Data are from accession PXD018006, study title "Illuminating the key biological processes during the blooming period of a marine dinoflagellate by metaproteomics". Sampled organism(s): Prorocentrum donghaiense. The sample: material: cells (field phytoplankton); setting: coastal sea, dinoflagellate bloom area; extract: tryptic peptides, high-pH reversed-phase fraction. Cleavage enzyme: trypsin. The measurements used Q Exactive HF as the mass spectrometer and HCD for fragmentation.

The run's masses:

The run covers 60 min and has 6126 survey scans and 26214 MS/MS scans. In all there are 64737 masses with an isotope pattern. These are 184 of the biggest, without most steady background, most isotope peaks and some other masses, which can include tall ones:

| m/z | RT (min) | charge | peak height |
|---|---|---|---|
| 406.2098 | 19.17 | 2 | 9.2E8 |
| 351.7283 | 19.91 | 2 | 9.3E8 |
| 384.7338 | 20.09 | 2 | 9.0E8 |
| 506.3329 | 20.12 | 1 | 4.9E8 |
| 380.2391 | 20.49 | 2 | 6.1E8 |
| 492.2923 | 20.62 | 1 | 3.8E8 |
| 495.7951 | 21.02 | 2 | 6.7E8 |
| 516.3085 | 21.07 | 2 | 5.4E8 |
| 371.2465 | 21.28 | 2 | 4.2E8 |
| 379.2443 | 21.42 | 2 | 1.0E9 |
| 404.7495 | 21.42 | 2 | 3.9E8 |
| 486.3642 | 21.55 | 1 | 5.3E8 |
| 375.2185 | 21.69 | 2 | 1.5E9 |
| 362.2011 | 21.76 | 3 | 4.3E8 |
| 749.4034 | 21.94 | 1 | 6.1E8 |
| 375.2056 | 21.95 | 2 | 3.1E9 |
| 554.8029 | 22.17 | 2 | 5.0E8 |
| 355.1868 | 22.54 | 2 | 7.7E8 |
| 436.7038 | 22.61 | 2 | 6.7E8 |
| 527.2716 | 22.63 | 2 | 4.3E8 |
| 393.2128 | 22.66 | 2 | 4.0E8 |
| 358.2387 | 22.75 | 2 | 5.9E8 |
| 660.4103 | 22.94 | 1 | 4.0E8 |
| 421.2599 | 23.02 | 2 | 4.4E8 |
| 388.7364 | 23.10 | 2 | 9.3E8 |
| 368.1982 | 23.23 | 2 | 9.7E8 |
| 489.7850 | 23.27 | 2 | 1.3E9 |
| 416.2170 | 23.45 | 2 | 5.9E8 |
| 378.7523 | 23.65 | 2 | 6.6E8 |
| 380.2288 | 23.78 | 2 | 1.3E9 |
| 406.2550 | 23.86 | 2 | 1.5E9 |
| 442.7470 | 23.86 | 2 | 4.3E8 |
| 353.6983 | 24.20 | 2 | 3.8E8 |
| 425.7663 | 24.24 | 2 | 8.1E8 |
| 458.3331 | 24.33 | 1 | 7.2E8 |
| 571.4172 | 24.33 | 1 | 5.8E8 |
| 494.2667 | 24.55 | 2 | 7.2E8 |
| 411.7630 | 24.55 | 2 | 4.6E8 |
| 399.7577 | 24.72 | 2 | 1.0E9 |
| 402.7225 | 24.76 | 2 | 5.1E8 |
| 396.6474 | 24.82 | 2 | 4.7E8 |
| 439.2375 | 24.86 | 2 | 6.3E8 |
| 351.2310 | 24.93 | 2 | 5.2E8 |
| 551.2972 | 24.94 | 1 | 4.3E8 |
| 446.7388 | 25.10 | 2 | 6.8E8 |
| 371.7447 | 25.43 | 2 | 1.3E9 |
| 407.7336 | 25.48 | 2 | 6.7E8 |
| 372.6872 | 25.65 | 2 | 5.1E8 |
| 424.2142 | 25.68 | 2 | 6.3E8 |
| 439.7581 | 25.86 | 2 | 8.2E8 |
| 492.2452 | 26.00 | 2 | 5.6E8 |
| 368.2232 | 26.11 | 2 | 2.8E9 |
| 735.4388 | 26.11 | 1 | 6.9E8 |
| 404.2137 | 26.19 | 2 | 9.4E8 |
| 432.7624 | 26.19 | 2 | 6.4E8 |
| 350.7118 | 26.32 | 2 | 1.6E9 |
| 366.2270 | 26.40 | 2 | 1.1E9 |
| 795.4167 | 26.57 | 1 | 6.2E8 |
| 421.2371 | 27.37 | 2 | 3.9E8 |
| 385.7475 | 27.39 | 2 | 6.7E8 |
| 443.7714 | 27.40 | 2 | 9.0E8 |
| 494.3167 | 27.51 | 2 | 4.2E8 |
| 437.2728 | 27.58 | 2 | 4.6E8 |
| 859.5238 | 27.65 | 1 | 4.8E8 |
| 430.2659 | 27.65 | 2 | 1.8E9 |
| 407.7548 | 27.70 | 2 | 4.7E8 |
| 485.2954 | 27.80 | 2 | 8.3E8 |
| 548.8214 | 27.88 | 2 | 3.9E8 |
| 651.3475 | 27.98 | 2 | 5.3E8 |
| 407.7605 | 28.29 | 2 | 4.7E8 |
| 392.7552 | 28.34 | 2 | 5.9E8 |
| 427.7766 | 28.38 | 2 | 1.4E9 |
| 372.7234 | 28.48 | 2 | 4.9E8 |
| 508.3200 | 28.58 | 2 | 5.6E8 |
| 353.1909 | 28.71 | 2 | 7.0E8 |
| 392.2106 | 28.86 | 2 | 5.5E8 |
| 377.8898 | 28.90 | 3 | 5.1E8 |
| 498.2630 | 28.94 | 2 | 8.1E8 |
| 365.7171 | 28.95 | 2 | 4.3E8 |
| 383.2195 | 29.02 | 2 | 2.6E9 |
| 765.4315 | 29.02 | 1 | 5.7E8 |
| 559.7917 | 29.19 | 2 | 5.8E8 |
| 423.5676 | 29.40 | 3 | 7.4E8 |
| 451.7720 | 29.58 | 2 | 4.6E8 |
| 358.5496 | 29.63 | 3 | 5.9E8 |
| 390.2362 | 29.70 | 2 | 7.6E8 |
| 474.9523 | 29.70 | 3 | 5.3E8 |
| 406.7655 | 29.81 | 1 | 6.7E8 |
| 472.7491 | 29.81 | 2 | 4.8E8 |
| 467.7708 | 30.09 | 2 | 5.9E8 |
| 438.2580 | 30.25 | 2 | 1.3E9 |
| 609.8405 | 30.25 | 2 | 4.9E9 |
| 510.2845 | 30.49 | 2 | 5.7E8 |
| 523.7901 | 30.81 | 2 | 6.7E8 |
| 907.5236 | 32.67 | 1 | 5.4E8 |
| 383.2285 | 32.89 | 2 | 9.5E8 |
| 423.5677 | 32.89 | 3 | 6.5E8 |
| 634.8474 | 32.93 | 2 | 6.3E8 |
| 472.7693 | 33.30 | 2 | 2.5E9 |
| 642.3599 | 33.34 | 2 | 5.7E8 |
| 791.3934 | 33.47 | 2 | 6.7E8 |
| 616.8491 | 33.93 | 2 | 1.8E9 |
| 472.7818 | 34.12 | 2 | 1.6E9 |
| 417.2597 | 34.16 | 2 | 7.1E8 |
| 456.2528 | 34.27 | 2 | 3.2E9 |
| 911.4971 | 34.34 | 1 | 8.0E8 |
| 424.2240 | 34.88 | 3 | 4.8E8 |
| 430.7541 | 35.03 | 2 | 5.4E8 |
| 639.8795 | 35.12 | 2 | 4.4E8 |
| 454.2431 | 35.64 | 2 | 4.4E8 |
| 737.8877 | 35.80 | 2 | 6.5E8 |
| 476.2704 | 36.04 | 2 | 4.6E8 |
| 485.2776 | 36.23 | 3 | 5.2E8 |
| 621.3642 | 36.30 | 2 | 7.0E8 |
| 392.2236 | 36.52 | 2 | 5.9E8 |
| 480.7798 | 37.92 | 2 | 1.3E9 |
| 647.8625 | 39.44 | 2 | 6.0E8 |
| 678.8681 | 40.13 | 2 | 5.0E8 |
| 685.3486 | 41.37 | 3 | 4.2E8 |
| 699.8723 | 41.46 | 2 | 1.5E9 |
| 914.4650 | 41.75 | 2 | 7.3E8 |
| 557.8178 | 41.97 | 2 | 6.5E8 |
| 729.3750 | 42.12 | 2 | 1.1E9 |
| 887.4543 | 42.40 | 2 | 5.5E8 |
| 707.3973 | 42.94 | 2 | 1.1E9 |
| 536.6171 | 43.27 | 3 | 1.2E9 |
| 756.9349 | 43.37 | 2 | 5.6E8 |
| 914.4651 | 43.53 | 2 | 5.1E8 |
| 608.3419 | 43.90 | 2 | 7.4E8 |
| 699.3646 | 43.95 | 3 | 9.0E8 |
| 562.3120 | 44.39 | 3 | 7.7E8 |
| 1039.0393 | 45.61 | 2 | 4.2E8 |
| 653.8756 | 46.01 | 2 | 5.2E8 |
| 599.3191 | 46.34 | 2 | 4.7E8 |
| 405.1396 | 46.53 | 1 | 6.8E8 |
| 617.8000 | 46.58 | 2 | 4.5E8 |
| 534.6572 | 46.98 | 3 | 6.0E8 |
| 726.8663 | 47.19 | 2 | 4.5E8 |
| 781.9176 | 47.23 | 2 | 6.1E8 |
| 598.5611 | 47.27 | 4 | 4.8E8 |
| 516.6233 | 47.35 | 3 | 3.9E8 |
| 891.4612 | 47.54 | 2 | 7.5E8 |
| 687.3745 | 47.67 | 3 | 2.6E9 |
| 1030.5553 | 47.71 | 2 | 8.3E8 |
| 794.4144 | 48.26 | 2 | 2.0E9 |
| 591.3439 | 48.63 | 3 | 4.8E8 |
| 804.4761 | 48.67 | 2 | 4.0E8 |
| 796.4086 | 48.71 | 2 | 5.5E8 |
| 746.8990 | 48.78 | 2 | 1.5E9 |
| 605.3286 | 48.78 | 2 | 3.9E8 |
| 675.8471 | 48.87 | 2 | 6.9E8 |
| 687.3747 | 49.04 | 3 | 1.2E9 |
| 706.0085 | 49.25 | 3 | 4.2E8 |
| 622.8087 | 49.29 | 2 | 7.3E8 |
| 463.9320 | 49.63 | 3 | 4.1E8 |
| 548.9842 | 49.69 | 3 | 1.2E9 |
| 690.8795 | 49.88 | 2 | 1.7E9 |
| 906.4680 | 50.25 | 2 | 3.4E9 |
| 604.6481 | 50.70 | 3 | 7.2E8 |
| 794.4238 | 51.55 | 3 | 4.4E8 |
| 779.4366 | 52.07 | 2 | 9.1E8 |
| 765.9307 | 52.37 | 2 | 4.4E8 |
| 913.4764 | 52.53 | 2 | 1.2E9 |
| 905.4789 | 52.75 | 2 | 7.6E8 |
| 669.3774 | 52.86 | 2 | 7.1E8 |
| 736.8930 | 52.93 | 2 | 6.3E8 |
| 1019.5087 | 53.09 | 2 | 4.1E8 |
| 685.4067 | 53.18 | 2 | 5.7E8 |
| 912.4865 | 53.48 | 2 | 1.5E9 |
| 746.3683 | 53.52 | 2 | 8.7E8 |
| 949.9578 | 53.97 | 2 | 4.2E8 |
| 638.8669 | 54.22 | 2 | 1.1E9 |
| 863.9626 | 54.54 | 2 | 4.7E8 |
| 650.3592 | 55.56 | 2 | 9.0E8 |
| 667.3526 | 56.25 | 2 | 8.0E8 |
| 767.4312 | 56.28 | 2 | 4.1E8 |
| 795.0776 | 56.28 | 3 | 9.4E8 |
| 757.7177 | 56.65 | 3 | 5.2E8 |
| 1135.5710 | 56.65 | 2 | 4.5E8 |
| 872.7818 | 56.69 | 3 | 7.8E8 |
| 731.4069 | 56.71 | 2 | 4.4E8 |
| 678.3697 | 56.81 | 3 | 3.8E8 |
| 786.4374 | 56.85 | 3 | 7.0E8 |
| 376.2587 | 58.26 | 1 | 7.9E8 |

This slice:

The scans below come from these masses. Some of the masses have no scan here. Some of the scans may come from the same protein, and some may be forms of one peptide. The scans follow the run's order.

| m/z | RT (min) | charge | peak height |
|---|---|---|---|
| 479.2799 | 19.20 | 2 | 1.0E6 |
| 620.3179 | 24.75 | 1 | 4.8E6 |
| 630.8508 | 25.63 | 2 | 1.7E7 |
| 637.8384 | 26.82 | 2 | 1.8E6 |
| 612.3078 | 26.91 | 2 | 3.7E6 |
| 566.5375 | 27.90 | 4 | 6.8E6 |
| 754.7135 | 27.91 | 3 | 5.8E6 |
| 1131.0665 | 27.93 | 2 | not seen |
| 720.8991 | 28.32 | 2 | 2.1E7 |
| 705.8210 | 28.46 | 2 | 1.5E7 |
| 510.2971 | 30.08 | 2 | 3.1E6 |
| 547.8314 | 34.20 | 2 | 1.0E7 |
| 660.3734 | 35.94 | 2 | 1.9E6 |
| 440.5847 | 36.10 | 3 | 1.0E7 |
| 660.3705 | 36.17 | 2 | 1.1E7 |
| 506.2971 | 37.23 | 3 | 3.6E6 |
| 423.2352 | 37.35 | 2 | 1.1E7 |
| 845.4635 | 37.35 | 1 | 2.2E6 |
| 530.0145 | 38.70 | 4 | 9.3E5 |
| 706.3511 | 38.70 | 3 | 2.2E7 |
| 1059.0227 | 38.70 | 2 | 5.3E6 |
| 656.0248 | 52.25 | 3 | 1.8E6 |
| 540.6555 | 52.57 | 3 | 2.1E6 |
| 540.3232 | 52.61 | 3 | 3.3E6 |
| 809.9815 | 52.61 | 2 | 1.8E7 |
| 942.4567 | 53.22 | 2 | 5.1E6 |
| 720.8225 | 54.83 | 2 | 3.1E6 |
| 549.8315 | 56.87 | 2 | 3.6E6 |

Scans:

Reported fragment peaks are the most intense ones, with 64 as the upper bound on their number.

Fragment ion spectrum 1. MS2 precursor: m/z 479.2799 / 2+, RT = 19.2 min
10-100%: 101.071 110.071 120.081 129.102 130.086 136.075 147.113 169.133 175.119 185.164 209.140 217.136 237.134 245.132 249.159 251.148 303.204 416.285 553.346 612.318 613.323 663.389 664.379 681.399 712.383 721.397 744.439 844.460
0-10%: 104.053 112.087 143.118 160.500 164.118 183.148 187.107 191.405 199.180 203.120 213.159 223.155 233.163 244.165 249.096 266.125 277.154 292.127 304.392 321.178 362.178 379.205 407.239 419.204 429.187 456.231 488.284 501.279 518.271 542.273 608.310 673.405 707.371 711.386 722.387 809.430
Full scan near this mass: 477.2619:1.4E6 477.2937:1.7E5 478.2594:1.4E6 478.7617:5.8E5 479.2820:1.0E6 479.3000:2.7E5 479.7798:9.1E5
Best candidate: LYQHLGVK
Chance of being right: 99%
Annotated peaks: 101.071 -> imm. Q | 110.071 -> imm. H | 129.102 -> y1-H2O | 130.086 -> y1-NH3 | 136.075 -> imm. Y | 147.113 -> y1 | 223.155 -> int(HL-CO) | 249.159 -> a2 | 251.148 -> int(HL) | 266.125 -> int(QH) | 277.154 -> b2 | 292.127 -> int(YQ) | 303.204 -> y3 | 379.205 -> int(QHL) | 407.239 -> int(HLGV) | 416.285 -> y4 | 429.187 -> int(YQH) | 542.273 -> b4 | 553.346 -> y5 | 664.379 -> y6-NH3 | 681.399 -> y6 | 712.383 -> b6 | 844.460 -> y7

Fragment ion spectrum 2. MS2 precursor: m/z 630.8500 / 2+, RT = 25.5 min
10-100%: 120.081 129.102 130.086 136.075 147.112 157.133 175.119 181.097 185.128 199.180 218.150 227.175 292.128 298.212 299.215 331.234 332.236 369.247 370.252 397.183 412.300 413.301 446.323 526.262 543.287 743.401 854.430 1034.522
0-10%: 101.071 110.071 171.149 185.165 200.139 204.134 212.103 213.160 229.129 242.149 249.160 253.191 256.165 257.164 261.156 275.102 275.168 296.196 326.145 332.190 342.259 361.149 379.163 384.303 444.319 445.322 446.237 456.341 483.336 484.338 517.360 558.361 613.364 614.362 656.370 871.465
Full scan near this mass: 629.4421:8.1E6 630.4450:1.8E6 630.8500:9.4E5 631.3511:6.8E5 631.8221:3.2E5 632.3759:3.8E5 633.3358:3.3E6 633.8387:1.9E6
Best candidate: LLYQSIPNNAK
Chance of being right: 99%
Annotated peaks: 101.071 -> imm. Q | 129.102 -> y1-H2O | 130.086 -> y1-NH3 | 136.075 -> imm. Y | 147.112 -> y1 | 199.180 -> a2 | 200.139 -> y2-H2O | 212.103 -> int(PN) | 218.150 -> y2 | 227.175 -> b2 | 292.128 -> int(YQ) | 326.145 -> int(PNN) | 332.190 -> y3 | 361.149 -> int(YQS-H2O) | 379.163 -> int(YQS) | 397.183 -> int(PNNA) | 446.237 -> y4 | 526.262 -> y5-NH3 | 543.287 -> y5 | 656.370 -> y6 | 743.401 -> y7 | 854.430 -> y8-NH3 | 871.465 -> y8 | 1034.522 -> y9

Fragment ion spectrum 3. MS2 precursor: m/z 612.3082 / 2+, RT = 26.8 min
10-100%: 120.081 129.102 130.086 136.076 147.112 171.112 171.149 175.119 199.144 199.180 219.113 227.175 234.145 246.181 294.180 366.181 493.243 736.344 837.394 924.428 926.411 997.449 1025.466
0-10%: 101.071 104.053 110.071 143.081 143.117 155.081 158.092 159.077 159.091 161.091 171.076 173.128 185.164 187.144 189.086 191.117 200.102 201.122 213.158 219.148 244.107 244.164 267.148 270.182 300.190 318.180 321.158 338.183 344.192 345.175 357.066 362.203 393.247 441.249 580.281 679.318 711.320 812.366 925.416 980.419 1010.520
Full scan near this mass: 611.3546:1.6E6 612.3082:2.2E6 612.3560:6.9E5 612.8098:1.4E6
Best candidate: no confident match

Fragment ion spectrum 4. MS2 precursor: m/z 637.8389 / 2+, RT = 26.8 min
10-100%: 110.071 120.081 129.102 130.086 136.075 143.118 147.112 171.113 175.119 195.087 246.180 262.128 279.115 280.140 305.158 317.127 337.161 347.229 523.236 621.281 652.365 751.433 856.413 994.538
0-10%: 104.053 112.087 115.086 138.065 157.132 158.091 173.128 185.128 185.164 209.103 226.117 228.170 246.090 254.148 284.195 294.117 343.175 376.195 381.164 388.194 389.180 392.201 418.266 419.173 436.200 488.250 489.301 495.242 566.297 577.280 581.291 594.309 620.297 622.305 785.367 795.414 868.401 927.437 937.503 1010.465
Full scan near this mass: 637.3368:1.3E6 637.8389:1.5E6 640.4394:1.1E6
Best candidate: AAHGWVYAATVK isolated at M+1
Chance of being right: 99%
Annotated peaks: 110.071 -> imm. H | 115.086 -> a2 | 129.102 -> y1-H2O | 130.086 -> y1-NH3 | 136.075 -> imm. Y | 147.112 -> y1 | 195.087 -> int(HG) | 209.103 -> int(AH) | 228.170 -> y2-H2O | 246.180 -> y2 | 262.128 -> b3-H2O | 280.140 -> b3 | 337.161 -> b4 | 343.175 -> int(GWV) | 347.229 -> y3 | 381.164 -> int(HGW) | 418.266 -> y4 | 489.301 -> y5 | 495.242 -> a5 | 523.236 -> b5 | 566.297 -> y10²⁺ | 594.309 -> a6 | 622.305 -> b6 | 652.365 -> y6 | 751.433 -> y7 | 785.367 -> b7 | 856.413 -> b8 | 927.437 -> b9 | 937.503 -> y8 | 994.538 -> y9 | 1010.465 -> b10-H2O

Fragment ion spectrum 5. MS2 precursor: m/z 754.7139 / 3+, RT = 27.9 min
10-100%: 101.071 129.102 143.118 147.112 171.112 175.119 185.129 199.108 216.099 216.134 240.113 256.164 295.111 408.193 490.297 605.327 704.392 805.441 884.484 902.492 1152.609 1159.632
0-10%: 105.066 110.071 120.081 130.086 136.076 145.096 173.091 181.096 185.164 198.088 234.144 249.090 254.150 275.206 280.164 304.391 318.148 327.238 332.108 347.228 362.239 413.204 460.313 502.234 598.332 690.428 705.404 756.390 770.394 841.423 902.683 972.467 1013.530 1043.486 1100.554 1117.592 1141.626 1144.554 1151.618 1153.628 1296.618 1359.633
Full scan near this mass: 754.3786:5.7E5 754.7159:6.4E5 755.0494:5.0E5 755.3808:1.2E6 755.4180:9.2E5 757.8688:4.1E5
Best candidate: GLM[Oxidation]TTIHAMTASQPTVDGASKK isolated at M+1
Chance of being right: 99%
Annotated peaks: 101.071 -> imm. Q | 110.071 -> imm. H | 129.102 -> y1-H2O | 130.086 -> y1-NH3 | 143.118 -> a2 | 145.096 -> int(TA-CO) | 147.112 -> y1 | 171.112 -> b2 | 173.091 -> int(TA) | 181.096 -> int(PT-H2O) | 198.088 -> int(SQ-H2O) | 199.108 -> int(PT) | 216.099 -> int(SQ) | 216.134 -> int(SK) | 249.090 -> int(M[Oxidation]T) | 254.150 -> b3-CH4SO | 275.206 -> y2 | 318.148 -> b3 | 362.239 -> y3 | 413.204 -> int(PTVD) | 490.297 -> y5 | 502.234 -> b5-H2O | 605.327 -> y6 | 704.392 -> y7 | 770.394 -> b7 | 805.441 -> y8 | 841.423 -> b8 | 884.484 -> y9-H2O | 902.492 -> y9 | 972.467 -> b9 | 1013.530 -> y10-NH3 | 1100.554 -> y11-NH3 | 1117.592 -> y11 | 1144.554 -> b11 | 1359.633 -> b13

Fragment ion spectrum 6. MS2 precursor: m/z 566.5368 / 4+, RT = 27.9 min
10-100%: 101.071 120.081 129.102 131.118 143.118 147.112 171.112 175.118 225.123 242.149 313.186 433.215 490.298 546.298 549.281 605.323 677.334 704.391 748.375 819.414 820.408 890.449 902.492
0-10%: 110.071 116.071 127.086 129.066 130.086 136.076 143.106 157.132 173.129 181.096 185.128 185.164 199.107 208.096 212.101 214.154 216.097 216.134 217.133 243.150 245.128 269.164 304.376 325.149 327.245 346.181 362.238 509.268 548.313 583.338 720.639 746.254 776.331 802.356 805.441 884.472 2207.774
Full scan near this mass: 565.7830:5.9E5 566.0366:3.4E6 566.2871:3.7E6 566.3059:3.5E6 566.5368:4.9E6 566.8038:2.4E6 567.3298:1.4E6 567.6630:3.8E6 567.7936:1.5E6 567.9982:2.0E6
Best candidate: GLMTTIHAM[Oxidation]TASQPTVDGASKK isolated at M+2
Chance of being right: 60%
Also possible: GLM[Oxidation]TTIHAMTASQPTVDGASKK isolated at M+2 (20%); GLMTTIH[Oxidation]AMTASQPTVDGASKK isolated at M+2 (5%)
Annotated peaks (best match): 101.071 -> imm. Q | 110.071 -> imm. H | 129.102 -> y1-H2O | 130.086 -> y1-NH3 | 143.118 -> a2 | 147.112 -> y1 | 171.112 -> b2 | 216.097 -> int(GAS) | 362.238 -> y3 | 490.298 -> y5 | 605.323 -> y6 | 704.391 -> y7 | 805.441 -> y8 | 884.472 -> y9-H2O | 902.492 -> y9

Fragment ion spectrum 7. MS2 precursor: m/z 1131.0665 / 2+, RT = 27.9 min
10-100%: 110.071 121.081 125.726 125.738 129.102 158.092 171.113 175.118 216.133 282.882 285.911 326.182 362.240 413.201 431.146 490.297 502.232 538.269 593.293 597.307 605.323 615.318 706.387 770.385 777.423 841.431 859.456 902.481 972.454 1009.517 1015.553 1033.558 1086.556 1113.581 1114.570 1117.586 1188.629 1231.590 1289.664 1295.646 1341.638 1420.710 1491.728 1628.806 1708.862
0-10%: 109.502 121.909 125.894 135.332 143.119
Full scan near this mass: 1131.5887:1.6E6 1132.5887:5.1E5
Best candidate: GLM[Oxidation]TTIHAMTASQPTVDGASKK
Chance of being right: 75%
Annotated peaks: 110.071 -> imm. H | 129.102 -> y1-H2O | 143.119 -> a2 | 171.113 -> b2 | 216.133 -> int(SK) | 362.240 -> y3 | 413.201 -> int(PTVD) | 490.297 -> y5 | 502.232 -> b5-H2O | 605.323 -> y6 | 615.318 -> b6-H2O | 706.387 -> b7-CH4SO | 770.385 -> b7 | 777.423 -> b8-CH4SO | 841.431 -> b8 | 902.481 -> y9 | 972.454 -> b9 | 1009.517 -> b10-CH4SO | 1117.586 -> y11 | 1188.629 -> y12 | 1231.590 -> b12 | 1289.664 -> y13 | 1295.646 -> b13-CH4SO | 1341.638 -> b13-H2O | 1420.710 -> y14 | 1491.728 -> y15 | 1628.806 -> y16

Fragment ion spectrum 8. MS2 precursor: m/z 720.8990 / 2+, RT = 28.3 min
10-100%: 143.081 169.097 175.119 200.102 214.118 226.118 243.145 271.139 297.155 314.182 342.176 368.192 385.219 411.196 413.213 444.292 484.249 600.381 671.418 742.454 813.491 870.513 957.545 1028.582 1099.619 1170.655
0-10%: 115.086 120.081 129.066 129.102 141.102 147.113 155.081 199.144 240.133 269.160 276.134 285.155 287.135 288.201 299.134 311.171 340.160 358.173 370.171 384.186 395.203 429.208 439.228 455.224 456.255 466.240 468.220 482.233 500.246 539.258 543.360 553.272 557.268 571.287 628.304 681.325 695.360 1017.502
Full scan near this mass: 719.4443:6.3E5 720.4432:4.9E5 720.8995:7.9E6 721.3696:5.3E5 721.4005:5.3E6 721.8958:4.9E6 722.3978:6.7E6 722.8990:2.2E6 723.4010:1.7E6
Best candidate: AAAGAAATKGE[Methyl]PE[Methyl]IR
Chance of being right: 35%
Also possible: AAAGAAATK[Methyl]GE[Methyl]PEIR (25%); AAAGAAATK[Methyl]GEPE[Methyl]IR (25%)
Annotated peaks (best match): 115.086 -> a2 | 129.066 -> int(AG) | 143.081 -> b2 | 175.119 -> y1 | 200.102 -> int(AAG) | 214.118 -> b3 | 243.145 -> a4 | 271.139 -> b4 | 288.201 -> y2 | 314.182 -> a5 | 342.176 -> b5 | 385.219 -> a6 | 395.203 -> b6-H2O | 413.213 -> b6 | 456.255 -> a7 | 466.240 -> b7-H2O | 484.249 -> b7 | 957.545 -> y8 | 1028.582 -> y9 | 1099.619 -> y10 | 1170.655 -> y11

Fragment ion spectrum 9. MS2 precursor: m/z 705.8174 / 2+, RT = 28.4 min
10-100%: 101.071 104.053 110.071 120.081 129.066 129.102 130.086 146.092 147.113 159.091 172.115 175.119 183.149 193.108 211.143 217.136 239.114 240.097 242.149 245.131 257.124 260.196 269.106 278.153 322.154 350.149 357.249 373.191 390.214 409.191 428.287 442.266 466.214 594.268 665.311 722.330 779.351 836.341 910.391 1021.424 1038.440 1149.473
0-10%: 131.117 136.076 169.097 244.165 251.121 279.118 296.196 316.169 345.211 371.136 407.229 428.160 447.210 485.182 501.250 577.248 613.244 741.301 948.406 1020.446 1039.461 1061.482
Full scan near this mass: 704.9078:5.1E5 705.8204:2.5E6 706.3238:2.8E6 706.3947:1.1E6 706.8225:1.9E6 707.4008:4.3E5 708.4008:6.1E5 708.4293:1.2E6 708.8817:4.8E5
Best candidate: MLQQMGGAQGMMK
Chance of being right: 90%
Annotated peaks: 101.071 -> imm. Q | 104.053 -> imm. M | 129.066 -> int(GA) | 129.102 -> y1-H2O | 130.086 -> y1-NH3 | 147.113 -> y1 | 217.136 -> a2 | 242.149 -> int(LQ) | 245.131 -> b2 | 257.124 -> int(QQ) | 278.153 -> y2 | 373.191 -> b3 | 409.191 -> y3 | 466.214 -> y4 | 501.250 -> b4 | 577.248 -> y5-NH3 | 594.268 -> y5 | 665.311 -> y6 | 722.330 -> y7 | 779.351 -> y8 | 910.391 -> y9 | 1021.424 -> y10-NH3 | 1149.473 -> y11-NH3

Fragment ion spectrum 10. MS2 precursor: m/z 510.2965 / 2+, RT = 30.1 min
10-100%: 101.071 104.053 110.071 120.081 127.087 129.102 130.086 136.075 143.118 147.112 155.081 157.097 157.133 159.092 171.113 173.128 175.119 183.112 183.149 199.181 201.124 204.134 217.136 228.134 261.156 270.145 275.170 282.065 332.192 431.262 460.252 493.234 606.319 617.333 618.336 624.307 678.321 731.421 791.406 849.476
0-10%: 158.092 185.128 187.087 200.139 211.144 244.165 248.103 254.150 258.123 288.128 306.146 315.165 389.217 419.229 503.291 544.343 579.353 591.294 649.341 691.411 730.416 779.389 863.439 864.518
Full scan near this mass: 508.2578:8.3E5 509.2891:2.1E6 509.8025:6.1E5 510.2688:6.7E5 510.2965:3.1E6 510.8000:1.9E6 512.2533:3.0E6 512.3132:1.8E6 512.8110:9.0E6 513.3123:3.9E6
Best candidate: AVGTFLVANK
Chance of being right: 99%
Annotated peaks: 120.081 -> imm. F | 129.102 -> y1-H2O | 130.086 -> y1-NH3 | 143.118 -> a2 | 147.112 -> y1 | 171.113 -> b2 | 200.139 -> a3 | 228.134 -> b3 | 261.156 -> y2 | 306.146 -> int(GTF) | 315.165 -> y3-NH3 | 332.192 -> y3 | 419.229 -> int(GTFL) | 431.262 -> y4 | 544.343 -> y5 | 691.411 -> y6 | 849.476 -> y8

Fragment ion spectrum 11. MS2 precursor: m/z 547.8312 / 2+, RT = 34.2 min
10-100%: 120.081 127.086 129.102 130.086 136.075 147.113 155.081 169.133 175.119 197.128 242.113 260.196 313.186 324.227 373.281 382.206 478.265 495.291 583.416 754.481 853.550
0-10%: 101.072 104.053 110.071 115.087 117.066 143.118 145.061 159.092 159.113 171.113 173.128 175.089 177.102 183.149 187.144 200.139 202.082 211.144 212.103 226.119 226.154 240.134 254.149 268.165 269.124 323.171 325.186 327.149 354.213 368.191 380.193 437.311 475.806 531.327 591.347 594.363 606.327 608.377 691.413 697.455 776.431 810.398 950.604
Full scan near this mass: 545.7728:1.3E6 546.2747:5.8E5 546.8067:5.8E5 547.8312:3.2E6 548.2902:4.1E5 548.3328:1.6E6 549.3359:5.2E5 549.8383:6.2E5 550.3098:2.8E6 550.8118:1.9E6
Best candidate: SGPVGNPLLLK
Chance of being right: 99%
Annotated peaks: 117.066 -> a2 | 129.102 -> y1-H2O | 130.086 -> y1-NH3 | 145.061 -> b2 | 147.113 -> y1 | 242.113 -> b3 | 254.149 -> int(GPV) | 260.196 -> y2 | 269.124 -> int(GNP) | 323.171 -> b4-H2O | 324.227 -> int(PLL) | 325.186 -> int(NPL) | 368.191 -> int(PVGN) | 373.281 -> y3 | 380.193 -> b5-H2O | 382.206 -> int(GNPL) | 437.311 -> int(PLLL) | 475.806 -> y9²⁺ | 583.416 -> y5 | 697.455 -> y6 | 754.481 -> y7 | 853.550 -> y8 | 950.604 -> y9

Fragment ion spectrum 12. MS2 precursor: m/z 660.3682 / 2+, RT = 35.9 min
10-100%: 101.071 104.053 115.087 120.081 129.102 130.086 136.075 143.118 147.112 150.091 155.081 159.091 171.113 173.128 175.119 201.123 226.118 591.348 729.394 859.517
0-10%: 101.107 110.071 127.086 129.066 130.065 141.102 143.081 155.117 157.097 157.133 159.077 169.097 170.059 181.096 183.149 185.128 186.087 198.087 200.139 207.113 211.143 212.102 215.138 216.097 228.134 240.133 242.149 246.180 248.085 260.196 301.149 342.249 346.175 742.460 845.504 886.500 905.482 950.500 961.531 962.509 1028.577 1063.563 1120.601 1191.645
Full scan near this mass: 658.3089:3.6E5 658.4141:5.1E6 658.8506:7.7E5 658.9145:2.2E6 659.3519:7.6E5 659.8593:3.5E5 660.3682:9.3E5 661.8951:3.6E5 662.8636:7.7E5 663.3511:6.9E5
Best candidate: KAGIMLDPTFVK
Chance of being right: 90%
Annotated peaks: 101.107 -> a1 | 104.053 -> imm. M | 120.081 -> imm. F | 129.102 -> y1-H2O | 130.086 -> y1-NH3 | 147.112 -> y1 | 200.139 -> b2 | 240.133 -> b3-NH3 | 242.149 -> int(AGI) | 246.180 -> y2 | 346.175 -> int(PTF) | 591.348 -> y5 | 729.394 -> b7 | 950.500 -> y8 | 1120.601 -> y10 | 1191.645 -> y11

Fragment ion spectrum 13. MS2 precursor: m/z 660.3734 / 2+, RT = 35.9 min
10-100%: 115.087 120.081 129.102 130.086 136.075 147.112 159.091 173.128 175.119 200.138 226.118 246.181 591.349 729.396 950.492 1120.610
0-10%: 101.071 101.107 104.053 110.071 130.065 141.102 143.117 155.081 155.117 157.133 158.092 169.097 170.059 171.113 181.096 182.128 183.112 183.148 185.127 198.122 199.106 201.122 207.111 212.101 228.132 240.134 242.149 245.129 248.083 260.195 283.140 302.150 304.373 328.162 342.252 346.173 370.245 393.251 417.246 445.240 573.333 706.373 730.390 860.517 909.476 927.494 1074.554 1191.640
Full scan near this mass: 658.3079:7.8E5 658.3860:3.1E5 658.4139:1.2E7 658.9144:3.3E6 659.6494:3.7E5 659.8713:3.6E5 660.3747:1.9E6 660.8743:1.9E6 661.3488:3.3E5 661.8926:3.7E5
Same precursor as scan 12 and at about the same time. Recurring here: that scan's b2, b7, y1, y2, y5, y8, y10 and y11.
Best candidate: KAGIMLDPTFVK
Chance of being right: 99%
Annotated peaks: 101.107 -> a1 | 104.053 -> imm. M | 120.081 -> imm. F | 129.102 -> y1-H2O | 130.086 -> y1-NH3 | 143.117 -> int(GI-CO) | 147.112 -> y1 | 171.113 -> int(GI) | 181.096 -> int(PT-H2O) | 182.128 -> b2-H2O | 183.112 -> b2-NH3 | 199.106 -> int(PT) | 200.138 -> b2 | 240.134 -> b3-NH3 | 242.149 -> int(AGI) | 245.129 -> int(IM) | 246.181 -> y2 | 302.150 -> int(GIM) | 328.162 -> int(PTF-H2O) | 342.252 -> a4 | 346.173 -> int(PTF) | 370.245 -> b4 | 393.251 -> y3 | 445.240 -> int(PTFV) | 573.333 -> y5-H2O | 591.349 -> y5 | 706.373 -> y6 | 729.396 -> b7 | 909.476 -> b9-H2O | 927.494 -> b9 | 950.492 -> y8 | 1074.554 -> b10 | 1120.610 -> y10 | 1191.640 -> y11

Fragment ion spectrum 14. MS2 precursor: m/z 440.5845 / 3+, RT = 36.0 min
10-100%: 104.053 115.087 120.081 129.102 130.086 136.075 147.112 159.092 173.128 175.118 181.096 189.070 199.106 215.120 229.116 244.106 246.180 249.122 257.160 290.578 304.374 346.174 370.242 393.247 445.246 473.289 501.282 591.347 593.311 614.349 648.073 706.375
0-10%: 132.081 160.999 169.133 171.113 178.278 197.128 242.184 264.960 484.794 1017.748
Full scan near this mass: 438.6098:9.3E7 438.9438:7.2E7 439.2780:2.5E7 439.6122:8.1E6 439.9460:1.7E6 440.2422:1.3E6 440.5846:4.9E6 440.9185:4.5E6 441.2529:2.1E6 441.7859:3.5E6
The same neutral mass as scan 13, at another charge and at about the same time. Recurring here: scan 13's b4, y1, y2, y3, y5 and y6.
Best candidate: KAGIMLDPTFVK
Chance of being right: 99%
Annotated peaks: 104.053 -> imm. M | 120.081 -> b3-H2O²⁺ | 129.102 -> y1-H2O | 130.086 -> y1-NH3 | 147.112 -> y1 | 171.113 -> int(GI) | 181.096 -> int(PT-H2O) | 197.128 -> y3²⁺ | 199.106 -> int(PT) | 229.116 -> int(LD) | 246.180 -> y2 | 249.122 -> int(TF) | 257.160 -> b3 | 346.174 -> int(PTF) | 370.242 -> b4 | 393.247 -> y3 | 445.246 -> int(PTFV) | 473.289 -> a5 | 501.282 -> b5 | 591.347 -> y5 | 706.375 -> y6

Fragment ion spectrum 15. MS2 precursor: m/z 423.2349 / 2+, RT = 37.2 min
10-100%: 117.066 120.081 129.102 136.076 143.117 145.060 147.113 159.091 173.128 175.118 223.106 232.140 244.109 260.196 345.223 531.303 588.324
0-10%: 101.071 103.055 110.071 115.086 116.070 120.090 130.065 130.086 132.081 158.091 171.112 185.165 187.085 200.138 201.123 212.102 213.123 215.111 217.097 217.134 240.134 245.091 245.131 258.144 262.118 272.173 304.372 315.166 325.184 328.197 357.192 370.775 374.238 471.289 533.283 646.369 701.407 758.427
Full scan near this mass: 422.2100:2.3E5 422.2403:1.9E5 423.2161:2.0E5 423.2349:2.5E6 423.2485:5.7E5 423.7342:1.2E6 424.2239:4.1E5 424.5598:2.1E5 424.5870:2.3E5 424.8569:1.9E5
Best candidate: SGLGWLGR
Chance of being right: 99%
Annotated peaks: 117.066 -> a2 | 143.117 -> int(GL-CO) | 145.060 -> b2 | 158.091 -> y1-NH3 | 159.091 -> imm. W | 171.112 -> int(GL) | 175.118 -> y1 | 215.111 -> y2-NH3 | 232.140 -> y2 | 240.134 -> b3-H2O | 244.109 -> int(GW) | 258.144 -> b3 | 315.166 -> b4 | 328.197 -> y3-NH3 | 345.223 -> y3 | 357.192 -> int(LGW) | 531.303 -> y4 | 588.324 -> y5 | 701.407 -> y6 | 758.427 -> y7

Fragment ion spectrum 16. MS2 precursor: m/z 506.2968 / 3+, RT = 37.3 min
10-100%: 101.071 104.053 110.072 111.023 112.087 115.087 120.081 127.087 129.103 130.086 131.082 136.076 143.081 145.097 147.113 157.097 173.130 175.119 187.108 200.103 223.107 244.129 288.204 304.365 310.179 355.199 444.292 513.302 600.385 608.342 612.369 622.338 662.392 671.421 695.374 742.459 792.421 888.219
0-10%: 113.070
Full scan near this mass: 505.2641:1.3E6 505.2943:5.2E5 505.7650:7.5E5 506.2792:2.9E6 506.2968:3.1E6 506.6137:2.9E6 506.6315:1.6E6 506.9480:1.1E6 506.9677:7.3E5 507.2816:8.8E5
Best candidate: KEGVVVLPSGLQYK
Chance of being right: 98%
Annotated peaks: 101.071 -> imm. Q | 129.103 -> y1-H2O | 130.086 -> y1-NH3 | 136.076 -> imm. Y | 147.113 -> y1 | 310.179 -> y2 | 355.199 -> int(LPSG) | 513.302 -> b5 | 608.342 -> y5 | 612.369 -> b6 | 695.374 -> y6 | 792.421 -> y7

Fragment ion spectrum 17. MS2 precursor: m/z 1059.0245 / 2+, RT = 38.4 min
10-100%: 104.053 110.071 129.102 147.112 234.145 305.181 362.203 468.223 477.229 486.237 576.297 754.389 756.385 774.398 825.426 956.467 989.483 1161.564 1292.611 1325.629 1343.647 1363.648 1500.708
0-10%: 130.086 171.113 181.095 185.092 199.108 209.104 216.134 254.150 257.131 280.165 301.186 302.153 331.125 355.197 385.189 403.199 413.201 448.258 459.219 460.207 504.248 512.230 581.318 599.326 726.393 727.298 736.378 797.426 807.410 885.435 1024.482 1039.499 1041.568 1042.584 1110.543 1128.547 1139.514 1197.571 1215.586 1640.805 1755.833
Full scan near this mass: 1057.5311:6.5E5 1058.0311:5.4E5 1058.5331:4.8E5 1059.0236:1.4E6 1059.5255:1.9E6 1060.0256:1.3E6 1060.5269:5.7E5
Best candidate: GLMTTIHAMTASQPTVDGASK
Chance of being right: 99%
Annotated peaks: 104.053 -> imm. M | 110.071 -> imm. H | 129.102 -> y1-H2O | 130.086 -> y1-NH3 | 147.112 -> y1 | 171.113 -> b2 | 181.095 -> int(PT-H2O) | 199.108 -> int(PT) | 209.104 -> int(HA) | 216.134 -> y2-H2O | 234.145 -> y2 | 302.153 -> b3 | 305.181 -> y3 | 331.125 -> int(DGAS) | 362.203 -> y4 | 385.189 -> b4-H2O | 403.199 -> b4 | 413.201 -> int(PTVD) | 459.219 -> y5-H2O | 460.207 -> y5-NH3 | 477.229 -> y5 | 486.237 -> b5-H2O | 504.248 -> b5 | 576.297 -> y6 | 599.326 -> b6-H2O | 726.393 -> a7 | 736.378 -> b7-H2O | 754.389 -> b7 | 756.385 -> y8-H2O | 774.398 -> y8 | 825.426 -> b8 | 885.435 -> y9-NH3 | 956.467 -> b9 | 989.483 -> y10 | 1039.499 -> b10-H2O | 1110.543 -> b11-H2O | 1128.547 -> b11 | 1161.564 -> y12 | 1197.571 -> b12-H2O | 1215.586 -> b12 | 1292.611 -> y13 | 1325.629 -> b13-H2O | 1343.647 -> b13 | 1363.648 -> y14 | 1500.708 -> y15 | 1640.805 -> b16 | 1755.833 -> b17

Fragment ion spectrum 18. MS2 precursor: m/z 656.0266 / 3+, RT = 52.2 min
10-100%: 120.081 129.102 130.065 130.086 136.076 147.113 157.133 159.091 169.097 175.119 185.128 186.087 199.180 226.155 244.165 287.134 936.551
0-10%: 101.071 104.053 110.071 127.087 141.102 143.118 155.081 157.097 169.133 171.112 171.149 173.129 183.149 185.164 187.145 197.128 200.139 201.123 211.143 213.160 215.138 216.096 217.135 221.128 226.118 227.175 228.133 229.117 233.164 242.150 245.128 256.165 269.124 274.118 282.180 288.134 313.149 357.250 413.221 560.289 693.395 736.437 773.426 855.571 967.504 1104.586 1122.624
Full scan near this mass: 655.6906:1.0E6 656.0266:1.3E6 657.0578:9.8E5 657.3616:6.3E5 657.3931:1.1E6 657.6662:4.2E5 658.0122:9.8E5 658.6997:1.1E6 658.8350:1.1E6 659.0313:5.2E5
Best candidate: AIANTFGPAWTVEHLLPK isolated at M+1
Chance of being right: 90%
Annotated peaks: 110.071 -> imm. H | 120.081 -> imm. F | 127.087 -> int(GP-CO) | 129.102 -> y1-H2O | 130.086 -> y1-NH3 | 141.102 -> int(PA-CO) | 147.113 -> y1 | 155.081 -> int(GP) | 157.133 -> a2 | 159.091 -> imm. W | 169.097 -> int(PA) | 173.129 -> int(TV-CO) | 183.149 -> int(LP-CO) | 185.128 -> b2 | 186.087 -> int(AN) | 199.180 -> int(LL-CO) | 201.123 -> int(TV) | 211.143 -> int(LP) | 216.096 -> int(NT) | 226.118 -> int(GPA) | 226.155 -> y2-H2O | 227.175 -> int(LL) | 229.117 -> int(VE) | 244.165 -> y2 | 256.165 -> b3 | 269.124 -> int(ANT-H2O) | 287.134 -> int(ANT) | 288.134 -> int(WT) | 357.250 -> y3 | 736.437 -> y6 | 936.551 -> y8 | 1122.624 -> y9

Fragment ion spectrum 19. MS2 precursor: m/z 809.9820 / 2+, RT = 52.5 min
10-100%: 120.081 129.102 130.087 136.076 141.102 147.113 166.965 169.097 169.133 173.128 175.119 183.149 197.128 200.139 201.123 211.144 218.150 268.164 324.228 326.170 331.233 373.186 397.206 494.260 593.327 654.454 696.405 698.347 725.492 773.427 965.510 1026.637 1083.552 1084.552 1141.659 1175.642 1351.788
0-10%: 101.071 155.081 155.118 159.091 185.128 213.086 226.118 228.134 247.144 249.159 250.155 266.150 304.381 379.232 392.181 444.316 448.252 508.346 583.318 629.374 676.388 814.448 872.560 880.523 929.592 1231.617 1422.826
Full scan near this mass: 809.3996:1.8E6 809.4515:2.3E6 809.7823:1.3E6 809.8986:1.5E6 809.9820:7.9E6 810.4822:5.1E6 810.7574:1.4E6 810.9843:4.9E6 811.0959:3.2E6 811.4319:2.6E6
Best candidate: VPAPLDPGFAPLILAK
Chance of being right: 99%
Annotated peaks: 120.081 -> imm. F | 129.102 -> y1-H2O | 130.087 -> y1-NH3 | 141.102 -> int(PA-CO) | 147.113 -> y1 | 155.081 -> int(PG) | 169.097 -> int(PA) | 169.133 -> a2 | 183.149 -> int(PL-CO) | 185.128 -> int(LA) | 197.128 -> b2 | 200.139 -> y2-H2O | 201.123 -> y2-NH3 | 211.144 -> int(PL) | 213.086 -> int(DP) | 218.150 -> y2 | 250.155 -> b3-H2O | 266.150 -> int(PAP) | 268.164 -> b3 | 324.228 -> int(PLI) | 326.170 -> int(PLD) | 331.233 -> y3 | 373.186 -> int(PGFA) | 379.232 -> int(PAPL) | 397.206 -> int(APLD) | 444.316 -> y4 | 494.260 -> int(PAPLD) | 508.346 -> int(PLILA) | 583.318 -> int(PGFAPL) | 593.327 -> b6 | 654.454 -> y6 | 725.492 -> y7 | 872.560 -> y8 | 965.510 -> b10 | 1026.637 -> y10 | 1141.659 -> y11 | 1175.642 -> b12 | 1351.788 -> y13 | 1422.826 -> y14

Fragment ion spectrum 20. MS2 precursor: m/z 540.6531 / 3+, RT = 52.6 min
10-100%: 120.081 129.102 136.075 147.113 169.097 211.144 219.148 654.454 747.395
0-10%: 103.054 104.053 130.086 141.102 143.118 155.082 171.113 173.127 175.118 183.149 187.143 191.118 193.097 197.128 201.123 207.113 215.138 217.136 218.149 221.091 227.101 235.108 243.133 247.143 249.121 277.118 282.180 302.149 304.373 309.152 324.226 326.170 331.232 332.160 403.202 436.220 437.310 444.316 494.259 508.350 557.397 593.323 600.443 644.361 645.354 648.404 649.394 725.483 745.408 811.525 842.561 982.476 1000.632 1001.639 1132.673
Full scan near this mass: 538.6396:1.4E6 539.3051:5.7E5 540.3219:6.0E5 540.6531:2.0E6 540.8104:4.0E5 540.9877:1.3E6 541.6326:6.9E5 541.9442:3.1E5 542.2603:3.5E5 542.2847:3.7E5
Best candidate: VPAPLDPGFAPLILAK isolated at M+1
Chance of being right: 90%
Annotated peaks: 120.081 -> imm. F | 129.102 -> y1-H2O | 130.086 -> y1-NH3 | 141.102 -> int(PA-CO) | 147.113 -> y1 | 155.082 -> int(PG) | 169.097 -> int(PA) | 183.149 -> int(PL-CO) | 197.128 -> b2 | 201.123 -> y2-NH3 | 211.144 -> int(PL) | 218.149 -> y2 | 282.180 -> int(APL) | 302.149 -> int(PGF) | 324.226 -> int(PLI) | 326.170 -> int(PLD) | 331.232 -> y3 | 437.310 -> int(PLIL) | 444.316 -> y4 | 494.259 -> int(PAPLD) | 508.350 -> int(PLILA) | 557.397 -> y5 | 593.323 -> b6 | 654.454 -> y6 | 725.483 -> y7 | 747.395 -> b8

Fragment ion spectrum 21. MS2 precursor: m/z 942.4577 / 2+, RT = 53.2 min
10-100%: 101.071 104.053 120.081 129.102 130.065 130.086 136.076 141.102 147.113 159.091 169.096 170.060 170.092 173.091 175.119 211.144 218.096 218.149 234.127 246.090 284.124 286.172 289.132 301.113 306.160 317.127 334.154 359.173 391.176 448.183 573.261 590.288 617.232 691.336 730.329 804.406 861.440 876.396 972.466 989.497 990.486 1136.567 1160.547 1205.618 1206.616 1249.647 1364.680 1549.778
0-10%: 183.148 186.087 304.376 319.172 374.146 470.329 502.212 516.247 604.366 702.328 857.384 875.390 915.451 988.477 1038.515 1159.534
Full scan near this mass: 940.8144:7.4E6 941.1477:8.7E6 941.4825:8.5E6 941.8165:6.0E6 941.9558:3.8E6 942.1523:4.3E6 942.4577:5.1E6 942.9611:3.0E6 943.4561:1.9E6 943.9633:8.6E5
Best candidate: WFGQDIFQGLTPSSGSR isolated at M+1
Chance of being right: 99%
Annotated peaks: 101.071 -> imm. Q | 120.081 -> imm. F | 159.091 -> imm. W | 175.119 -> y1 | 186.087 -> int(GQ) | 301.113 -> int(GQD) | 306.160 -> a2 | 319.172 -> y3 | 334.154 -> b2 | 391.176 -> b3 | 448.183 -> int(FGQD) | 502.212 -> b4-NH3 | 573.261 -> y6-NH3 | 590.288 -> y6 | 617.232 -> b5-NH3 | 691.336 -> y7 | 861.440 -> y9 | 876.396 -> b7-H2O | 972.466 -> y10-NH3 | 989.497 -> y10 | 1136.567 -> y11 | 1249.647 -> y12 | 1364.680 -> y13

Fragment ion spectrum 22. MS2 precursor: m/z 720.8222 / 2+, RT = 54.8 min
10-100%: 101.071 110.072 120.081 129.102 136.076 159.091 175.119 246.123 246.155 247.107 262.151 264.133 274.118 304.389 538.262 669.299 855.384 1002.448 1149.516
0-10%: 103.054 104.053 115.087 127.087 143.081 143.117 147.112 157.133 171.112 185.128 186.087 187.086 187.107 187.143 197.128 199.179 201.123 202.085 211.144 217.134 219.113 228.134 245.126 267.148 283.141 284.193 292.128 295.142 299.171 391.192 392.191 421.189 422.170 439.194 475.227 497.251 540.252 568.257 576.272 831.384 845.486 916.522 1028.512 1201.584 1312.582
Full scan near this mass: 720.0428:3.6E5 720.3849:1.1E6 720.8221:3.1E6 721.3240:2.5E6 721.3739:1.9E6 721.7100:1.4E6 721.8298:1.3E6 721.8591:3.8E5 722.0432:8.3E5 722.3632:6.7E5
Best candidate: QYFFWMFESR
Chance of being right: 99%
Annotated peaks: 101.071 -> a1 | 104.053 -> imm. M | 120.081 -> imm. F | 136.076 -> imm. Y | 159.091 -> imm. W | 175.119 -> y1 | 245.126 -> y2-NH3 | 262.151 -> y2 | 264.133 -> a2 | 267.148 -> int(FF-CO) | 274.118 -> b2-H2O | 292.128 -> b2 | 295.142 -> int(FF) | 391.192 -> y3 | 421.189 -> b3-H2O | 422.170 -> b3-NH3 | 439.194 -> b3 | 538.262 -> y4 | 568.257 -> b4-H2O | 669.299 -> y5 | 855.384 -> y6 | 1002.448 -> y7 | 1149.516 -> y8 | 1312.582 -> y9

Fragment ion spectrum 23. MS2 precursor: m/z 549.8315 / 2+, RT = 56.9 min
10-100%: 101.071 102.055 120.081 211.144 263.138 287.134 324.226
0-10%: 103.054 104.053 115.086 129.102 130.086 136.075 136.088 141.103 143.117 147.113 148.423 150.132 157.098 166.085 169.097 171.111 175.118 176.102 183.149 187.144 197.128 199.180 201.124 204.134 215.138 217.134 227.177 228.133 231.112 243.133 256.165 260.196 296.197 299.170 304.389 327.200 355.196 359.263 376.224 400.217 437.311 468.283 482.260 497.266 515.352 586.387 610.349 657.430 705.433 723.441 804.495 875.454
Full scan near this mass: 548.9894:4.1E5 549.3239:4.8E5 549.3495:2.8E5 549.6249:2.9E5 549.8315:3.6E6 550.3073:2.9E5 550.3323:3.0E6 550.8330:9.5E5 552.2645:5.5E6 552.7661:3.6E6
Best candidate: TGQIPLILPF
Chance of being right: 99%
Annotated peaks: 101.071 -> imm. Q | 120.081 -> imm. F | 166.085 -> y1 | 183.149 -> int(IP-CO) | 211.144 -> int(IP) | 263.138 -> y2 | 287.134 -> b3 | 299.170 -> int(GQI) | 324.226 -> int(IPL) | 376.224 -> y3 | 400.217 -> b4 | 437.311 -> int(IPLI) | 497.266 -> b5 | 610.349 -> b6 | 705.433 -> b7-H2O | 723.441 -> b7

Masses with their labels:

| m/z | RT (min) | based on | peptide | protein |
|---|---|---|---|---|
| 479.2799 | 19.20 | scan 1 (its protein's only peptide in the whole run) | LYQHLGVK | Intraflagellar transport protein 52 homolog (A0ABN9R2Y6) (rests on one peptide) |
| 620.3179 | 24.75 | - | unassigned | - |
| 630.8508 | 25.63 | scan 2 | LLYQSIPNNAK | Clathrin heavy chain (A0ABN9RQ21) |
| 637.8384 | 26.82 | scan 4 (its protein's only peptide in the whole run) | AAHGWVYAATVK isolated at M+1 | SH3 domain-containing protein (A0ABN9Y8Y5) (rests on one peptide) |
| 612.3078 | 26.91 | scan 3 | unassigned | - |
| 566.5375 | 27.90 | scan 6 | GLMTTIHAM[Oxidation]TASQPTVDGASKK isolated at M+2 (site uncertain) | GAPDH |
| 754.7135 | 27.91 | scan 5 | GLM[Oxidation]TTIHAMTASQPTVDGASKK isolated at M+1 | GAPDH |
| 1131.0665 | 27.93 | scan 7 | GLM[Oxidation]TTIHAMTASQPTVDGASKK (uncertain) | GAPDH, if the peptide is right |
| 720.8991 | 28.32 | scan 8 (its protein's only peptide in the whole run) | AAAGAAATKGE[Methyl]PE[Methyl]IR (site uncertain) | Uncharacterized protein (A0ABN9T3V0) (rests on one peptide) |
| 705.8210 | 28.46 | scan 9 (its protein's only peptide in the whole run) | MLQQMGGAQGMMK | Signal recognition particle 54 kDa protein (A0ABN9TFN8) (rests on one peptide) |
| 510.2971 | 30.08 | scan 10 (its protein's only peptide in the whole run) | AVGTFLVANK | Isocitrate dehydrogenase (NADP(+)) (A0ABN9Q9U3) (rests on one peptide) |
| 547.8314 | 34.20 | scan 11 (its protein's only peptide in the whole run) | SGPVGNPLLLK | SH3 domain-containing protein (A0ABN9Y8Y5) (rests on one peptide) |
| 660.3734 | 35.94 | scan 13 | KAGIMLDPTFVK | GAPDH |
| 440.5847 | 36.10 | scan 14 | KAGIMLDPTFVK | GAPDH |
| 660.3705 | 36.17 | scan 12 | KAGIMLDPTFVK | GAPDH |
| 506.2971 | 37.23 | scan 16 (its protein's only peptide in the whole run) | KEGVVVLPSGLQYK | peptidylprolyl isomerase (A0ABN9US35) (rests on one peptide) |
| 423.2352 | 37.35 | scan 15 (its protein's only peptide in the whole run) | SGLGWLGR | SCP domain-containing protein (A0ABN9XS67) (rests on one peptide) |
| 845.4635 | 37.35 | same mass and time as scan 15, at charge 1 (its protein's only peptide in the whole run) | SGLGWLGR | SCP domain-containing protein (A0ABN9XS67) (rests on one peptide) |
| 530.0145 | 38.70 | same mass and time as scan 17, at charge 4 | GLMTTIHAMTASQPTVDGASK | GAPDH |
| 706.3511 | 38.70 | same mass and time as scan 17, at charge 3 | GLMTTIHAMTASQPTVDGASK | GAPDH |
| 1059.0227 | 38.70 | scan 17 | GLMTTIHAMTASQPTVDGASK | GAPDH |
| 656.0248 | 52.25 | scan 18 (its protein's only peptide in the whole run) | AIANTFGPAWTVEHLLPK isolated at M+1 | Uncharacterized protein (A0ABN9XBU9) (rests on one peptide) |
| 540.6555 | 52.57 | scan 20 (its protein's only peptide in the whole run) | VPAPLDPGFAPLILAK isolated at M+1 | Uncharacterized protein (A0ABN9YJA4) (rests on one peptide) |
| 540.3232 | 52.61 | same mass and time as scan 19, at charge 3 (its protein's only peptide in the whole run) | VPAPLDPGFAPLILAK | Uncharacterized protein (A0ABN9YJA4) (rests on one peptide) |
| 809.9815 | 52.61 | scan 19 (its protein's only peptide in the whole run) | VPAPLDPGFAPLILAK | Uncharacterized protein (A0ABN9YJA4) (rests on one peptide) |
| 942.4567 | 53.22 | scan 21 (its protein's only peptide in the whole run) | WFGQDIFQGLTPSSGSR isolated at M+1 | Ribosomal RNA methyltransferase SPB1-like C-terminal domain-containing protein (A0ABN9UIT6) (rests on one peptide) |
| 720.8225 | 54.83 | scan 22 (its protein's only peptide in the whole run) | QYFFWMFESR | Carboxypeptidase (A0ABN9QVX1) (rests on one peptide) |
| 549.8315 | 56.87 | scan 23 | TGQIPLILPF | Clathrin heavy chain (A0ABN9RQ21) |

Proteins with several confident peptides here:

- Scans 2 and 23: 2 peptides of Clathrin heavy chain (PCOR1329_LOCUS22679, A0ABN9RQ21, Prorocentrum cordatum). These scans cover residues 135-145 and 361-370 of its 621 residues.
- Scans 4 and 11: 2 peptides of SH3 domain-containing protein (PCOR1329_LOCUS83638, A0ABN9Y8Y5, Prorocentrum cordatum). These scans cover residues 70-80 and 583-594 of its 681 residues.
- Scans 5, 6, 12, 13, 14 and 17: 3 peptides of Glyceraldehyde-3-phosphate dehydrogenase (GAPDH, T2B2L6, Prorocentrum donghaiense). These scans cover residues 153-174 and 278-289 of its 317 residues. Scan 7 may belong here too.